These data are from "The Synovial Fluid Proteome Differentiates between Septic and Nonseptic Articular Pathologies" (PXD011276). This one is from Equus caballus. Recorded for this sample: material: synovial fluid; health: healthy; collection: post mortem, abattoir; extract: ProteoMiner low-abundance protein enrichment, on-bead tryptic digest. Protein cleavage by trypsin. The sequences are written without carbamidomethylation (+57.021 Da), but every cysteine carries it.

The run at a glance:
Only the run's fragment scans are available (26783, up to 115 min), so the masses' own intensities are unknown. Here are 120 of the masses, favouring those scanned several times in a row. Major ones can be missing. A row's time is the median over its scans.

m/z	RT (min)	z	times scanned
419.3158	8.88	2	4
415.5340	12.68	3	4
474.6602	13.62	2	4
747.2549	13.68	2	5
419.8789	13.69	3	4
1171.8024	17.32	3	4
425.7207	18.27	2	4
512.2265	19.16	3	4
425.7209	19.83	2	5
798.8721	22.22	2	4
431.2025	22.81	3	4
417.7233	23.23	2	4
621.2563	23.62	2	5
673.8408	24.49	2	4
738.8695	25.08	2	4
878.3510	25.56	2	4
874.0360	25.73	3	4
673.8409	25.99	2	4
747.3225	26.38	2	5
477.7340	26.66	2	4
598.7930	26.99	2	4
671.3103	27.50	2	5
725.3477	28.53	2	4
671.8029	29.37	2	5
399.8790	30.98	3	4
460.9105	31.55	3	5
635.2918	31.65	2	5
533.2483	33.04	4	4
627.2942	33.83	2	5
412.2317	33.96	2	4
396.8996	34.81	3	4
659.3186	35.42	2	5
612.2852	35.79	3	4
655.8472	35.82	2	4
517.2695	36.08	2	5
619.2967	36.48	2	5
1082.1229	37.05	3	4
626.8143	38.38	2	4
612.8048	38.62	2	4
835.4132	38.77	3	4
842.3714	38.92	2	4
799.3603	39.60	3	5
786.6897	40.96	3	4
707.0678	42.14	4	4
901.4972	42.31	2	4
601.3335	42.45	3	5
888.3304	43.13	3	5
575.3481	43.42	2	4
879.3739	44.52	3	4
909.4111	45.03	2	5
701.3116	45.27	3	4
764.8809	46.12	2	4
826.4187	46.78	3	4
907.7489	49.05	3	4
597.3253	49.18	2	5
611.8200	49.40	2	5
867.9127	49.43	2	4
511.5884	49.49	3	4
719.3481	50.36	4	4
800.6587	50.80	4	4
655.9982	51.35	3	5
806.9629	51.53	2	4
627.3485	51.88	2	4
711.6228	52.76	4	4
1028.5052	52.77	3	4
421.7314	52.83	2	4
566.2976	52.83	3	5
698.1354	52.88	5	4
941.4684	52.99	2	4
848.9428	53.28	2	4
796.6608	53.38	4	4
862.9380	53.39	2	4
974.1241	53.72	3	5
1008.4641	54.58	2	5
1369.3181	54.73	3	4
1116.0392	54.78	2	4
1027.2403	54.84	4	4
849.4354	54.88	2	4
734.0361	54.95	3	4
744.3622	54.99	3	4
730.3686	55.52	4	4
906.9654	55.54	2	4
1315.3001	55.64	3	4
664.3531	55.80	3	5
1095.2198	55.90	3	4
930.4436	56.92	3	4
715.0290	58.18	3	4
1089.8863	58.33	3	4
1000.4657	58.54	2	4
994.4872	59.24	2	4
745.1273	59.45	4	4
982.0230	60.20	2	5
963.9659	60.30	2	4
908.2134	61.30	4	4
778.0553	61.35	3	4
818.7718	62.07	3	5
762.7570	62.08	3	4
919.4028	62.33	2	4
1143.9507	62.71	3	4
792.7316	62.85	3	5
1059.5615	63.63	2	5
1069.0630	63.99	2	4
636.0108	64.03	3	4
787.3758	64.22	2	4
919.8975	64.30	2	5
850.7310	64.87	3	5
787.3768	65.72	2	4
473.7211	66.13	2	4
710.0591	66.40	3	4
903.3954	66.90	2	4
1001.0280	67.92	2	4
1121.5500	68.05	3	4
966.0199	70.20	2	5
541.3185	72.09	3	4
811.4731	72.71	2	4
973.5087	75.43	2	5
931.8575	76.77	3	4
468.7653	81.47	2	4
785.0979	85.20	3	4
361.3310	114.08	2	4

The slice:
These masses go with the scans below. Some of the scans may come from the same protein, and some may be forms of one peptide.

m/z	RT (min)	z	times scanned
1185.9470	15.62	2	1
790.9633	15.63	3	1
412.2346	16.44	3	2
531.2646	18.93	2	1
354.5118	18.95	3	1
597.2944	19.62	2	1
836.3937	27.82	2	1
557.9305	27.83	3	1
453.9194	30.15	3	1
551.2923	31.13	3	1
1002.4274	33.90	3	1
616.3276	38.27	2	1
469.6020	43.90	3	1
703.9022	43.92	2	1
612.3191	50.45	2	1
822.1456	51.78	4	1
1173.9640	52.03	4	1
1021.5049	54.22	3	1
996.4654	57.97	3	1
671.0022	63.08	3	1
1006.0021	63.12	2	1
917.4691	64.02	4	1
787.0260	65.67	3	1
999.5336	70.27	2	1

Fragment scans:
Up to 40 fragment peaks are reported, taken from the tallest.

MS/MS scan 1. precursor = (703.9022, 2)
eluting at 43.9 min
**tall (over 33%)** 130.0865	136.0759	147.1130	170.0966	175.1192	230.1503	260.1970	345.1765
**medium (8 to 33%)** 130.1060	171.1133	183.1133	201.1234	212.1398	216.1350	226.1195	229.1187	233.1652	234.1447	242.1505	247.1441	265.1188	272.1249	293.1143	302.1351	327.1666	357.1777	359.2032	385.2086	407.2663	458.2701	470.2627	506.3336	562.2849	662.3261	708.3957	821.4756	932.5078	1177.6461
Labelled peaks:
147.1130  y1
260.1970  y2
407.2663  y3
506.3336  y4
708.3957  y6
821.4756  y7
1177.6461  y10
230.1503  b2
345.1765  b3
130.0865  y1-NH3
932.5078  y8-NH3
212.1398  b2-H2O
327.1666  b3-H2O
385.2086  b7-NH3^2
183.1133  internal LS-H2O
201.1234  internal LS
229.1187  internal DL
242.1505  internal LQ
247.1441  internal VF
302.1351  internal SDV
357.1777  internal DLQ
470.2627  internal DLQL
Rank 1: TKDLQLSDVFLK [99%]
From: Complement component C6 (C6, A0A5F5PZ48)

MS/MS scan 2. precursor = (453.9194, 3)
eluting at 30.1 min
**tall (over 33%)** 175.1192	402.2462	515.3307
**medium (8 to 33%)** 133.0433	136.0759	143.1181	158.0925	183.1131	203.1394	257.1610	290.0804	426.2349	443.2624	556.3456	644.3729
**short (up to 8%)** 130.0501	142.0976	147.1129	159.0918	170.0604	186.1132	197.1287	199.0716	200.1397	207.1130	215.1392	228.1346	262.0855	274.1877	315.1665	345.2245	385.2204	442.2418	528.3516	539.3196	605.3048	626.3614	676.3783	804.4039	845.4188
Labelled peaks:
175.1192  y1
274.1877  y2
345.2245  y3
402.2462  y4
515.3307  y5
644.3729  y6
804.4039  y7
443.2624  b4
556.3456  b5
845.4188  b7
158.0925  y1-NH3
257.1610  y2-NH3
385.2204  y4-NH3
626.3614  y6-H2O
426.2349  b4-NH3
539.3196  b5-NH3
528.3516  a5
200.1397  internal NI-CO
228.1346  internal NI
262.0855  internal CE-CO
290.0804  internal CE
315.1665  internal TVN
133.0433  imm(C(cam))
Rank 1: KTVNICEIGAVR [99%]
From: Complement component C6 (C6, A0A5F5PZ48)

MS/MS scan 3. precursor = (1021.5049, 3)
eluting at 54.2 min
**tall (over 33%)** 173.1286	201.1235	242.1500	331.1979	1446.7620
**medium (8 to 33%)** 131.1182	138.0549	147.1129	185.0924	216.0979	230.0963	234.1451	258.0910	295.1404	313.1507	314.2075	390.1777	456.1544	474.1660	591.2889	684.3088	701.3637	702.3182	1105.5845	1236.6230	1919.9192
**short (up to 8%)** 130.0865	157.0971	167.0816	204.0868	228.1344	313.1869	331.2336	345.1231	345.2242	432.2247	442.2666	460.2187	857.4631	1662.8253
Labelled peaks:
147.1129  y1
234.1451  y2
331.1979  y3
701.3637  y6
857.4631  y7
1105.5845  y9
1236.6230  y10
1446.7620  y12
1662.8253  y14
1919.9192  y16
201.1235  b2
314.2075  b3
442.2666  b4
130.0865  y1-NH3
313.1869  y3-H2O
157.0971  y3-H2O^2
173.1286  a2
167.0816  internal PS-H2O
185.0924  internal PS
216.0979  internal SQ
230.0963  internal PC-CO
242.1500  internal LQ
258.0910  internal PC
295.1404  internal QPS-H2O
313.1507  internal QPS
345.1231  internal PCS
390.1777  internal QFGG
460.2187  internal PSQF
474.1660  internal PCSE
Rank 1: SILQPSQFGGQPCSEPLMTFRPCIPSK [99%]
From: Complement component C6 (C6, A0A5F5PZ48)

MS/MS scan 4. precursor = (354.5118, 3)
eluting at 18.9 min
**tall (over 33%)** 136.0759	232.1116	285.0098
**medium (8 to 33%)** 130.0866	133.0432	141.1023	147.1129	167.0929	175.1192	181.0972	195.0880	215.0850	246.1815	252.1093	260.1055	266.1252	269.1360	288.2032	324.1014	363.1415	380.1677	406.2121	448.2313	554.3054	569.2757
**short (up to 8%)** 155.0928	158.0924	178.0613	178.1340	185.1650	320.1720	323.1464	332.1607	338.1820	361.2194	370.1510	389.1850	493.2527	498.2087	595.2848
Labelled peaks:
147.1129  y1
246.1815  y2
406.2121  y3
569.2757  y4
252.1093  b3
380.1677  b4
493.2527  b5
130.0866  y1-NH3
389.1850  y3-NH3
363.1415  b4-NH3
167.0929  internal GH-CO
195.0880  internal GH
232.1116  internal CV-CO
260.1055  internal CV
266.1252  internal HQ
323.1464  internal GHQ
324.1014  internal YC
133.0432  imm(C(cam))
136.0759  imm(Y)
Rank 1: GGHQLYCVK [98%]
From: Complement component C6 (C6, A0A5F5PZ48)

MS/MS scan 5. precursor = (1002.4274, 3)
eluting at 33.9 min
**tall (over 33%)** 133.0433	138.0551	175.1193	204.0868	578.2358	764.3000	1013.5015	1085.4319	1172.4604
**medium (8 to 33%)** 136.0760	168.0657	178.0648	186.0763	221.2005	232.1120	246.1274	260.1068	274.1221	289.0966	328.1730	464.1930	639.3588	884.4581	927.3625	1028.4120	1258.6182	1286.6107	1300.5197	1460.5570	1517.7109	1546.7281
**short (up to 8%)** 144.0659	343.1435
Labelled peaks:
175.1193  y1
464.1930  y3
578.2358  y4
764.3000  y6
927.3625  y7
1028.4120  y8
1085.4319  y9
1172.4604  y10
1300.5197  y11
1460.5570  y12
328.1730  b3
639.3588  b6
884.4581  b9
1013.5015  b10
1286.6107  b12
1258.6182  a12
232.1120  internal CV-CO
246.1274  internal CL-CO
260.1068  internal CV
274.1221  internal CL
289.0966  internal CQ
133.0433  imm(C(cam))
136.0760  imm(Y)
Rank 1: NGRPTLSGTECLCVCQSGTYGENCER [99%]
From: Complement component C6 (C6, A0A5F5PZ48)

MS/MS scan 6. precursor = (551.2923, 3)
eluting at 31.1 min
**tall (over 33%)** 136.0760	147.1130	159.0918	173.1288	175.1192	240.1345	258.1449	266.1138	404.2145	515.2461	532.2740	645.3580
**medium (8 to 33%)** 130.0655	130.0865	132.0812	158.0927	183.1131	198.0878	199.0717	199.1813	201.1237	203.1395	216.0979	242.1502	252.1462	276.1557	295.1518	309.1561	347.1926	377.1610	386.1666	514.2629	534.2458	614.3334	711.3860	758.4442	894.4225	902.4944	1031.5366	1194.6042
Labelled peaks:
147.1130  y1
276.1557  y2
347.1926  y3
404.2145  y4
532.2740  y5
645.3580  y6
758.4442  y7
902.4944  y9
1031.5366  y10
1194.6042  y11
201.1237  b2
894.4225  b8
130.0865  y1-NH3
258.1449  y2-H2O
514.2629  y5-H2O
515.2461  y5-NH3
183.1131  b2-H2O
173.1288  a2
242.1502  internal LQ
386.1666  internal QGAE
136.0760  imm(Y)
Rank 1: LSEKYEGSLLQGAEK [99%]
From: Complement component C6 (C6, A0A5F5PZ48)

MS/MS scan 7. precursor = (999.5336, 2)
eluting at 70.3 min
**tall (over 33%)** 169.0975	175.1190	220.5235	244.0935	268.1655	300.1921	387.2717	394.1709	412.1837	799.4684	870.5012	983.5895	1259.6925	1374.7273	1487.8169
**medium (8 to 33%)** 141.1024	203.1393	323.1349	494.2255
Labelled peaks:
175.1190  y1
387.2717  y3
799.4684  y7
870.5012  y8
983.5895  y9
1259.6925  y11
1374.7273  y12
1487.8169  y13
244.0935  b2
412.1837  b4
323.1349  b3-H2O
394.1709  b4-H2O
494.2255  b5-NH3
141.1024  internal PA-CO
169.0975  internal PA
268.1655  internal PAV
Rank 1: ENPAVIDFELAPISDLVR [99%]
From: Complement component C6 (C6, A0A5F5PZ48)

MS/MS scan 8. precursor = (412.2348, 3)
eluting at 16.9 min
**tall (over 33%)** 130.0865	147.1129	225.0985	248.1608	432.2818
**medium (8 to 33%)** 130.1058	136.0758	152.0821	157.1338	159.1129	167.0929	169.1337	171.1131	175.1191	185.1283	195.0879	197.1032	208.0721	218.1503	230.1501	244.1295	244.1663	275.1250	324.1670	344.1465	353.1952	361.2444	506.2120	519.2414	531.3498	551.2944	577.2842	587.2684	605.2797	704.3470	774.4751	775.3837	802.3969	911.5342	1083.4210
Labelled peaks:
147.1129  y1
248.1608  y2
361.2444  y3
432.2818  y4
531.3498  y5
774.4751  y8
911.5342  y9
324.1670  b3
605.2797  b6
704.3470  b7
130.0865  y1-NH3
230.1501  y2-H2O
587.2684  b6-H2O
159.1129  a2
577.2842  a6
157.1338  internal AL-CO
171.1131  internal VA
185.1283  internal AL
197.1032  internal SH-CO
225.0985  internal SH
244.1295  internal SGV
275.1250  internal HH
Rank 1: VSHHSGVVALTK [99%]
From: Fibulin-1 (FBLN1, A0A5F5PHD4)

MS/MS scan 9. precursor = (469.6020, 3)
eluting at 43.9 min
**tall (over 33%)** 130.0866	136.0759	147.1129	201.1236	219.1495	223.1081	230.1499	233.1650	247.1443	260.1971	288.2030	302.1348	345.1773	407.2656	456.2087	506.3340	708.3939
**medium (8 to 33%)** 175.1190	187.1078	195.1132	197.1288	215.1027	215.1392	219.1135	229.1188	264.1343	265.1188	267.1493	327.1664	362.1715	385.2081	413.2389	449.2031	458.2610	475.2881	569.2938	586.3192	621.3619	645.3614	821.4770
The same neutral mass as scan 1, in a different charge state and at about the same time. Recurring here: that scan's b2, b3, y1, y2, y3, y4, y6 and y7.
Labelled peaks:
147.1129  y1
260.1971  y2
407.2656  y3
506.3340  y4
621.3619  y5
708.3939  y6
821.4770  y7
230.1499  b2
345.1773  b3
458.2610  b4
586.3192  b5
130.0866  y1-NH3
327.1664  b3-H2O
569.2938  b5-NH3
385.2081  b7-NH3^2
302.1348  internal SDV
362.1715  internal DVF
449.2031  internal SDVF
Rank 1: TKDLQLSDVFLK [99%]
From: Complement component C6 (C6, A0A5F5PZ48)

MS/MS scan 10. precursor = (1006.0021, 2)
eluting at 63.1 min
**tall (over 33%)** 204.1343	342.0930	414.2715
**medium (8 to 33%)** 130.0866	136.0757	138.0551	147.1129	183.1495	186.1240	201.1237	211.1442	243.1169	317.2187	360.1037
Labelled peaks:
147.1129  y1
204.1343  y2
317.2187  y3
414.2715  y4
360.1037  b3
130.0866  y1-NH3
186.1240  y2-H2O
342.0930  b3-H2O
183.1495  internal IP-CO
211.1442  internal IP
136.0757  imm(Y)
Rank 1: EDDLETDFYKDLIPLGK [90%]
From: Complement component C6 (C6, A0A5F5PZ48)

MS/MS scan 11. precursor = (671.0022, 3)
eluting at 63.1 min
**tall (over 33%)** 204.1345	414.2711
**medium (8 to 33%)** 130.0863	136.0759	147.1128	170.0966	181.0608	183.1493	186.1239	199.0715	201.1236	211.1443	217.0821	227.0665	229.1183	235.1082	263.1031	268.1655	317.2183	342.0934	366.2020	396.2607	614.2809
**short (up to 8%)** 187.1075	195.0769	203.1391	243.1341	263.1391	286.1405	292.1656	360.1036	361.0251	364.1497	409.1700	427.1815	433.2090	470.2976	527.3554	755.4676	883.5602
The same neutral mass as scan 10, in a different charge state and at about the same time. Shared peaks include that scan's b3, y1, y2, y3 and y4.
Labelled peaks:
147.1128  y1
204.1345  y2
317.2183  y3
414.2711  y4
527.3554  y5
755.4676  y7
883.5602  y8
360.1036  b3
130.0863  y1-NH3
186.1239  y2-H2O
187.1075  y2-NH3
396.2607  y4-H2O
227.0665  b2-H2O
342.0934  b3-H2O
217.0821  a2
183.1493  internal IP-CO
201.1236  internal DL-CO
211.1443  internal IP
229.1183  internal DL
235.1082  internal DF-CO
243.1341  internal LE
263.1031  internal DF
268.1655  internal PLG
292.1656  internal YK
364.1497  internal TDF
470.2976  internal KDLI
136.0759  imm(Y)
Rank 1: EDDLETDFYKDLIPLGK [99%]
From: Complement component C6 (C6, A0A5F5PZ48)

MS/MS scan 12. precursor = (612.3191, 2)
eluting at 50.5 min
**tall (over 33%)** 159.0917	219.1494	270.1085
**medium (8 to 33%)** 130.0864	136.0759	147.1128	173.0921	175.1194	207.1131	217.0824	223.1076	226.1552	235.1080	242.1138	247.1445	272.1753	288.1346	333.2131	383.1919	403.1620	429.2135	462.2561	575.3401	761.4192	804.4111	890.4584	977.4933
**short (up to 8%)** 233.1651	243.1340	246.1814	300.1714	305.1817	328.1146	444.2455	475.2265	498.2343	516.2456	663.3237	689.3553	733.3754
Labelled peaks:
147.1128  y1
246.1814  y2
333.2131  y3
462.2561  y4
575.3401  y5
761.4192  y6
890.4584  y7
977.4933  y8
247.1445  b2
130.0864  y1-NH3
444.2455  y4-H2O
219.1494  a2
207.1131  internal FS-CO
217.0824  internal SE
235.1080  internal FS
243.1340  internal LE
272.1753  internal WL-CO
300.1714  internal WL
403.1620  internal SEW
429.2135  internal EWL
516.2456  internal SEWL
159.0917  imm(W)
Rank 1: VFSEWLESVK [99%]
From: Complement component C6 (C6, A0A5F5PZ48)

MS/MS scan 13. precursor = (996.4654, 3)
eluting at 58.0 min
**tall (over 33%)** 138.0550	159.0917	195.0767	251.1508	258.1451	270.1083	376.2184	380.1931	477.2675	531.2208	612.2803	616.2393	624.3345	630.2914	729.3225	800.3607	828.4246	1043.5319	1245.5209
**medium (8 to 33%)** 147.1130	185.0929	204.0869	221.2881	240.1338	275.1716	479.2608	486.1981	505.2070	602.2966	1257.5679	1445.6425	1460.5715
Labelled peaks:
147.1130  y1
275.1716  y2
376.2184  y3
477.2675  y4
624.3345  y5
828.4246  y7
1257.5679  y11
1445.6425  y13
531.2208  b6
630.2914  b7
1245.5209  b13
258.1451  y2-NH3
612.2803  b7-H2O
602.2966  a7
185.0929  internal PS
270.1083  internal PGD
616.2393  internal PGDSMQ
Rank 1: MGPSSAVPGDSMQLAITSGNEEGFFTTQK [90%]
From: Fibulin-1 (FBLN1, A0A5F5PHD4)

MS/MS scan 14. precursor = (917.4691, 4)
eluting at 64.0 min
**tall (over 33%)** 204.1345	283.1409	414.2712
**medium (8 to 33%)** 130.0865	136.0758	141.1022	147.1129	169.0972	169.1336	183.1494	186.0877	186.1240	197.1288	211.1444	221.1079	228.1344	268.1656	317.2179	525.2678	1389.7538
Relative to scan 10, this peptide measures about 1655.86 Da heavier. The peaks in common include scan 10's y1, y2, y3 and y4.
Labelled peaks:
147.1129  y1
204.1345  y2
317.2179  y3
414.2712  y4
197.1288  b2
268.1656  b3
130.0865  y1-NH3
186.1240  y2-H2O
169.1336  a2
141.1022  internal PA-CO
169.0972  internal PA
183.1494  internal IP-CO
186.0877  internal AN
211.1444  internal IP
228.1344  internal NL
283.1409  internal PAN
525.2678  internal PANLE
136.0758  imm(Y)
Rank 1: VPANLESVNFEVQTKEDDLETDFYKDLIPLGK [60%]
From: Complement component C6 (C6, A0A5F5PZ48), if the peptide is right

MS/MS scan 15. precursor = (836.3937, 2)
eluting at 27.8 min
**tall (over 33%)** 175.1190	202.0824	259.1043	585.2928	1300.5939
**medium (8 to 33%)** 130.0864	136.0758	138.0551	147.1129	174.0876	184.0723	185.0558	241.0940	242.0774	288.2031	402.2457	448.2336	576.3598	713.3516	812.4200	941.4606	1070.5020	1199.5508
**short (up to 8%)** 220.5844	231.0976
Labelled peaks:
175.1190  y1
288.2031  y2
448.2336  y3
585.2928  y4
713.3516  y5
812.4200  y6
941.4606  y7
1070.5020  y8
1199.5508  y9
1300.5939  y10
202.0824  b2
259.1043  b3
184.0723  b2-H2O
185.0558  b2-NH3
241.0940  b3-H2O
242.0774  b3-NH3
174.0876  a2
231.0976  internal TE
Rank 1: NSGLTEEEVQHCIR [99%]
From: Complement component C6 (C6, A0A5F5PZ48)

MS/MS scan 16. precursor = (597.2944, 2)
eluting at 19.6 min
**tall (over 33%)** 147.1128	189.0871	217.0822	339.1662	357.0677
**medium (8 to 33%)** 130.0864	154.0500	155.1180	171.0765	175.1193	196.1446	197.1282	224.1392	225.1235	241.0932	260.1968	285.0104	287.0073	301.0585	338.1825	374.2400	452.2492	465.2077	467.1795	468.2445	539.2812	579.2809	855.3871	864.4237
Labelled peaks:
147.1128  y1
452.2492  y4
539.2812  y5
864.4237  y8
217.0822  b2
130.0864  y1-NH3
189.0871  a2
Rank 1: SEISTHSSAFK [99%]
From: Complement component C6 (C6, A0A5F5PZ48)

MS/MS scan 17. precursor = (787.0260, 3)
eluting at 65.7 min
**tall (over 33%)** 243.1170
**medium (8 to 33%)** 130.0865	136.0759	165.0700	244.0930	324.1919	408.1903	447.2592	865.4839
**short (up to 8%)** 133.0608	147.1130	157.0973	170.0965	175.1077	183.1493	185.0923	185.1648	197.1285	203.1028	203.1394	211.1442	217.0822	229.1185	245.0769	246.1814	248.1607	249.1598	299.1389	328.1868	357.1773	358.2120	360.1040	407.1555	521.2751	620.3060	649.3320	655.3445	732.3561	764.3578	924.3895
Labelled peaks:
147.1130  y1
248.1607  y2
408.1903  y3
521.2751  y4
649.3320  y5
764.3578  y6
924.3895  y7
324.1919  b3
130.0865  y1-NH3
197.1285  a2
328.1868  internal VID
357.1773  internal IDQ
407.1555  internal DQY
136.0759  imm(Y)
Rank 1: [-17.0265]-QIVIDQYYLDNSCDQLCTK [90%]
From: Complement component C6 (C6, A0A5F5PZ48)

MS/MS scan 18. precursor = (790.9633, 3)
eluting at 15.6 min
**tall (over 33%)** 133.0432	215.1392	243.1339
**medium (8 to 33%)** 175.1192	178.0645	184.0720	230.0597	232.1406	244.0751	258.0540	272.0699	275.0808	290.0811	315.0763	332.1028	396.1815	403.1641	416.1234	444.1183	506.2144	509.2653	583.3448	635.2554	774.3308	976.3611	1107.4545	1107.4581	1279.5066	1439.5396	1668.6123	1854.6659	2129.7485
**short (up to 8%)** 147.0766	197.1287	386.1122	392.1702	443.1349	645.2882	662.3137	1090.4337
Labelled peaks:
175.1192  y1
232.1406  y2
392.1702  y3
506.2144  y4
662.3137  y5
396.1815  y6^2
1107.4581  y9
1279.5066  y11
1439.5396  y12
1668.6123  y14
1854.6659  y16
243.1339  b2
403.1641  b3
645.2882  y5-NH3
774.3308  y6-NH3
1090.4337  y9-NH3
215.1392  a2
272.0699  internal EC-H2O
275.0808  internal CN
290.0811  internal EC
332.1028  internal CNG
133.0432  imm(C(cam))
Rank 1: LECNGENDCGDNSDERNCGR [99%]
From: Complement component C6 (C6, A0A5F5PZ48)

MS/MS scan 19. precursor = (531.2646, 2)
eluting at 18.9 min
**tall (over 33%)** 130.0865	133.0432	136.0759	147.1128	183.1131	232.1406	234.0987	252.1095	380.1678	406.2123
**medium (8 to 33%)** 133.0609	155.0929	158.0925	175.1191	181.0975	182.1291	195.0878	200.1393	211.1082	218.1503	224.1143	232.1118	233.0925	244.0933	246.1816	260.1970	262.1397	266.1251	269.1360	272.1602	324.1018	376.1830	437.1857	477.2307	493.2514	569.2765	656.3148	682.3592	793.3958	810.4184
The same neutral mass as scan 4, at another charge and at about the same time. Recurring here: that scan's b3, b4, b5, y1, y2, y3 and y4.
Labelled peaks:
147.1128  y1
246.1816  y2
406.2123  y3
569.2765  y4
682.3592  y5
810.4184  y6
252.1095  b3
380.1678  b4
493.2514  b5
656.3148  b6
130.0865  y1-NH3
793.3958  y6-NH3
234.0987  b3-H2O
224.1143  a3
195.0878  internal GH
266.1251  internal HQ
324.1018  internal YC
437.1857  internal LYC
133.0432  imm(C(cam))
136.0759  imm(Y)
Rank 1: GGHQLYCVK [99%]
From: Complement component C6 (C6, A0A5F5PZ48)

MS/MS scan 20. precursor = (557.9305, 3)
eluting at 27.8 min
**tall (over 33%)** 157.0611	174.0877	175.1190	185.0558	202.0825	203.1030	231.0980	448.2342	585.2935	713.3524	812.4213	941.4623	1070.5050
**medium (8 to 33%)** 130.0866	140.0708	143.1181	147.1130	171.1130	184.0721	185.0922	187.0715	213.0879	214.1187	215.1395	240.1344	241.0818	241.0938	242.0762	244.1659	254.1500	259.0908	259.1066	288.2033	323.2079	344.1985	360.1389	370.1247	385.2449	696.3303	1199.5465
Same neutral mass as scan 15, in a different charge state and at about the same time. The peaks in common include that scan's y2, y3, y4, y5, y6, y7, y8 and y9.
Labelled peaks:
175.1190  y1
288.2033  y2
448.2342  y3
585.2935  y4
713.3524  y5
812.4213  y6
941.4623  y7
1070.5050  y8
1199.5465  y9
202.0825  b2
259.1066  b3
696.3303  y5-NH3
184.0721  b2-H2O
185.0558  b2-NH3
241.0938  b3-H2O
242.0762  b3-NH3
174.0877  a2
143.1181  internal GL-CO
171.1130  internal GL
203.1030  internal TE-CO
213.0879  internal TE-H2O
215.1395  internal LT
231.0980  internal TE
241.0818  internal EE-H2O
259.0908  internal EE
360.1389  internal TEE
Rank 1: NSGLTEEEVQHCIR [99%]
From: Complement component C6 (C6, A0A5F5PZ48)

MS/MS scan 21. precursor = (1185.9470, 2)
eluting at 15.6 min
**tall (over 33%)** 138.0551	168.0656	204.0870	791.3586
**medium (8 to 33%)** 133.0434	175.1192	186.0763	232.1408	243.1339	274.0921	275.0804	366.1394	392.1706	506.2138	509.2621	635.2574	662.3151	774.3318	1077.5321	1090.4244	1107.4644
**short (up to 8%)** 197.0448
The same neutral mass as scan 18, at another charge and at about the same time. The peaks in common include that scan's b2, y1, y2, y3, y4, y5 and y9.
Labelled peaks:
175.1192  y1
232.1408  y2
392.1706  y3
506.2138  y4
662.3151  y5
791.3586  y6
1107.4644  y9
243.1339  b2
774.3318  y6-NH3
1090.4244  y9-NH3
133.0434  imm(C(cam))
Rank 1: LECNGENDCGDNSDERNCGR [90%]
From: Complement component C6 (C6, A0A5F5PZ48)

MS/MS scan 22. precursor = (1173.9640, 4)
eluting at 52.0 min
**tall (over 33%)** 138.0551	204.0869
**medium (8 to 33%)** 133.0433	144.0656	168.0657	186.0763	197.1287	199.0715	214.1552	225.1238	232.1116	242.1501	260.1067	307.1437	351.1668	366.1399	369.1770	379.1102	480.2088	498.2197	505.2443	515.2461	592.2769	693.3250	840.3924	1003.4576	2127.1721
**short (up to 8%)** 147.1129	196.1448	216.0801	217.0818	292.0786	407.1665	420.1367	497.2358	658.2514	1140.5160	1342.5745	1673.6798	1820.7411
Labelled peaks:
147.1129  y1
307.1437  y2
505.2443  y4
592.2769  y5
693.3250  y6
840.3924  y7
1003.4576  y8
1140.5160  y9
1342.5745  y11
1673.6798  y14
1820.7411  y15
242.1501  b2
515.2461  b5
225.1238  b2-NH3
369.1770  b4-NH3
497.2358  b5-H2O
498.2197  b5-NH3
658.2514  b6-NH3
214.1552  a2
379.1102  internal CMS
420.1367  internal CVC
133.0433  imm(C(cam))
Rank 1: QLGSECVCMSPEEDCSHYSEDLCVFDTDSDHYFTSPTCK [90%]
From: Complement component C6 (C6, A0A5F5PZ48)

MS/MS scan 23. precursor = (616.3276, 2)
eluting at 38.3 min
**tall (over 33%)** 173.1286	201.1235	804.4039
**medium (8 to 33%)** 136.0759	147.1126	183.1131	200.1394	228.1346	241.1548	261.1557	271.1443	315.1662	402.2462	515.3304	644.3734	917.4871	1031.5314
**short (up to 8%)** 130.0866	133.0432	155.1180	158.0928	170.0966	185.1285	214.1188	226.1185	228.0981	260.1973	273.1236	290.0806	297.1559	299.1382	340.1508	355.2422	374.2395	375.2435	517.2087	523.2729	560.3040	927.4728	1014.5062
Relative to scan 2, the neutral mass is about 128.10 Da lighter. Shared peaks include that scan's y4, y5, y6 and y7. Shifted by that mass: scan 2's b4 to 315.1662 (b3 here).
Labelled peaks:
402.2462  y4
515.3304  y5
644.3734  y6
804.4039  y7
917.4871  y8
1031.5314  y9
201.1235  b2
315.1662  b3
158.0928  y1-NH3
1014.5062  y9-NH3
183.1131  b2-H2O
297.1559  b3-H2O
173.1286  a2
200.1394  internal NI-CO
214.1188  internal VN
228.1346  internal NI
290.0806  internal CE
517.2087  internal NICE
133.0432  imm(C(cam))
Rank 1: TVNICEIGAVR [99%]
From: Complement component C6 (C6, A0A5F5PZ48)

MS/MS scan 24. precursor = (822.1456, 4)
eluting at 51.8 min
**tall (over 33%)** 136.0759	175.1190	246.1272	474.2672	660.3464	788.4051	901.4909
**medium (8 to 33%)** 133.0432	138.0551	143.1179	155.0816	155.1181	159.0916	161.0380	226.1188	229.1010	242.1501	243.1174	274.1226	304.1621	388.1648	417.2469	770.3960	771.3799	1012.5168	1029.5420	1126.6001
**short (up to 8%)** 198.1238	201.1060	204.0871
Labelled peaks:
175.1190  y1
304.1621  y2
417.2469  y3
474.2672  y4
660.3464  y5
788.4051  y6
901.4909  y7
1029.5420  y8
1126.6001  y9
274.1226  b2
388.1648  b3
770.3960  y6-H2O
771.3799  y6-NH3
1012.5168  y8-NH3
133.0432  a1
246.1272  a2
155.0816  internal GP
198.1238  internal PQ-CO
226.1188  internal PQ
242.1501  internal QL
136.0759  imm(Y)
159.0916  imm(W)
Rank 1: CLNYQQLHFLHVGSCQDGPQLQWGLER picked at isotope +2 [90%]
From: Complement component C6 (C6, A0A5F5PZ48)

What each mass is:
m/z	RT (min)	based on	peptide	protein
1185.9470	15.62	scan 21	LECNGENDCGDNSDERNCGR	Complement component C6 (A0A5F5PZ48)
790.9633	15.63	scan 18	LECNGENDCGDNSDERNCGR	Complement component C6 (A0A5F5PZ48)
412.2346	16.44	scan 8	VSHHSGVVALTK	FBLN1
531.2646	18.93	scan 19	GGHQLYCVK	Complement component C6 (A0A5F5PZ48)
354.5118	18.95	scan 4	GGHQLYCVK	Complement component C6 (A0A5F5PZ48)
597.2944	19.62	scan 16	SEISTHSSAFK	Complement component C6 (A0A5F5PZ48)
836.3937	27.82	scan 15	NSGLTEEEVQHCIR	Complement component C6 (A0A5F5PZ48)
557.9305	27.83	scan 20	NSGLTEEEVQHCIR	Complement component C6 (A0A5F5PZ48)
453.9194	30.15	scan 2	KTVNICEIGAVR	Complement component C6 (A0A5F5PZ48)
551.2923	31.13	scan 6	LSEKYEGSLLQGAEK	Complement component C6 (A0A5F5PZ48)
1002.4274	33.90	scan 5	NGRPTLSGTECLCVCQSGTYGENCER	Complement component C6 (A0A5F5PZ48)
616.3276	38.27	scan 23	TVNICEIGAVR	Complement component C6 (A0A5F5PZ48)
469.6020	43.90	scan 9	TKDLQLSDVFLK	Complement component C6 (A0A5F5PZ48)
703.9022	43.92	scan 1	TKDLQLSDVFLK	Complement component C6 (A0A5F5PZ48)
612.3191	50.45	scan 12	VFSEWLESVK	Complement component C6 (A0A5F5PZ48)
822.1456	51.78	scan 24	CLNYQQLHFLHVGSCQDGPQLQWGLER picked at isotope +2	Complement component C6 (A0A5F5PZ48)
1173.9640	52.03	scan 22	QLGSECVCMSPEEDCSHYSEDLCVFDTDSDHYFTSPTCK	Complement component C6 (A0A5F5PZ48)
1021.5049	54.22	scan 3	SILQPSQFGGQPCSEPLMTFRPCIPSK	Complement component C6 (A0A5F5PZ48)
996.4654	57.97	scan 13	MGPSSAVPGDSMQLAITSGNEEGFFTTQK	FBLN1
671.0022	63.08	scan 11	EDDLETDFYKDLIPLGK	Complement component C6 (A0A5F5PZ48)
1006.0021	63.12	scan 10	EDDLETDFYKDLIPLGK	Complement component C6 (A0A5F5PZ48)
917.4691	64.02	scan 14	VPANLESVNFEVQTKEDDLETDFYKDLIPLGK (uncertain)	Complement component C6 (A0A5F5PZ48), if the peptide is right
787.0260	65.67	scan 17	[-17.0265]-QIVIDQYYLDNSCDQLCTK	Complement component C6 (A0A5F5PZ48)
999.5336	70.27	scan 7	ENPAVIDFELAPISDLVR	Complement component C6 (A0A5F5PZ48)

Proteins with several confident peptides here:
- Scans 1, 2, 3, 4, 5, 6, 7, 9, 10, 11, 12, 15, 16, 17, 18, 19, 20, 21, 22, 23 and 24: 16 peptides of Complement component C6 (C6, A0A5F5PZ48). These scans cover residues 69-87, 125-151, 176-195, 267-283, 310-320, 349-360, 408-421, 445-459, 488-515, 549-574, 799-837, 843-869, 911-919 and 927-938 of its 954 residues. Scan 14 may belong here too.
- Scans 8 and 13: 2 peptides of Fibulin-1 (FBLN1, A0A5F5PHD4). These scans cover residues 609-649 of its 686 residues.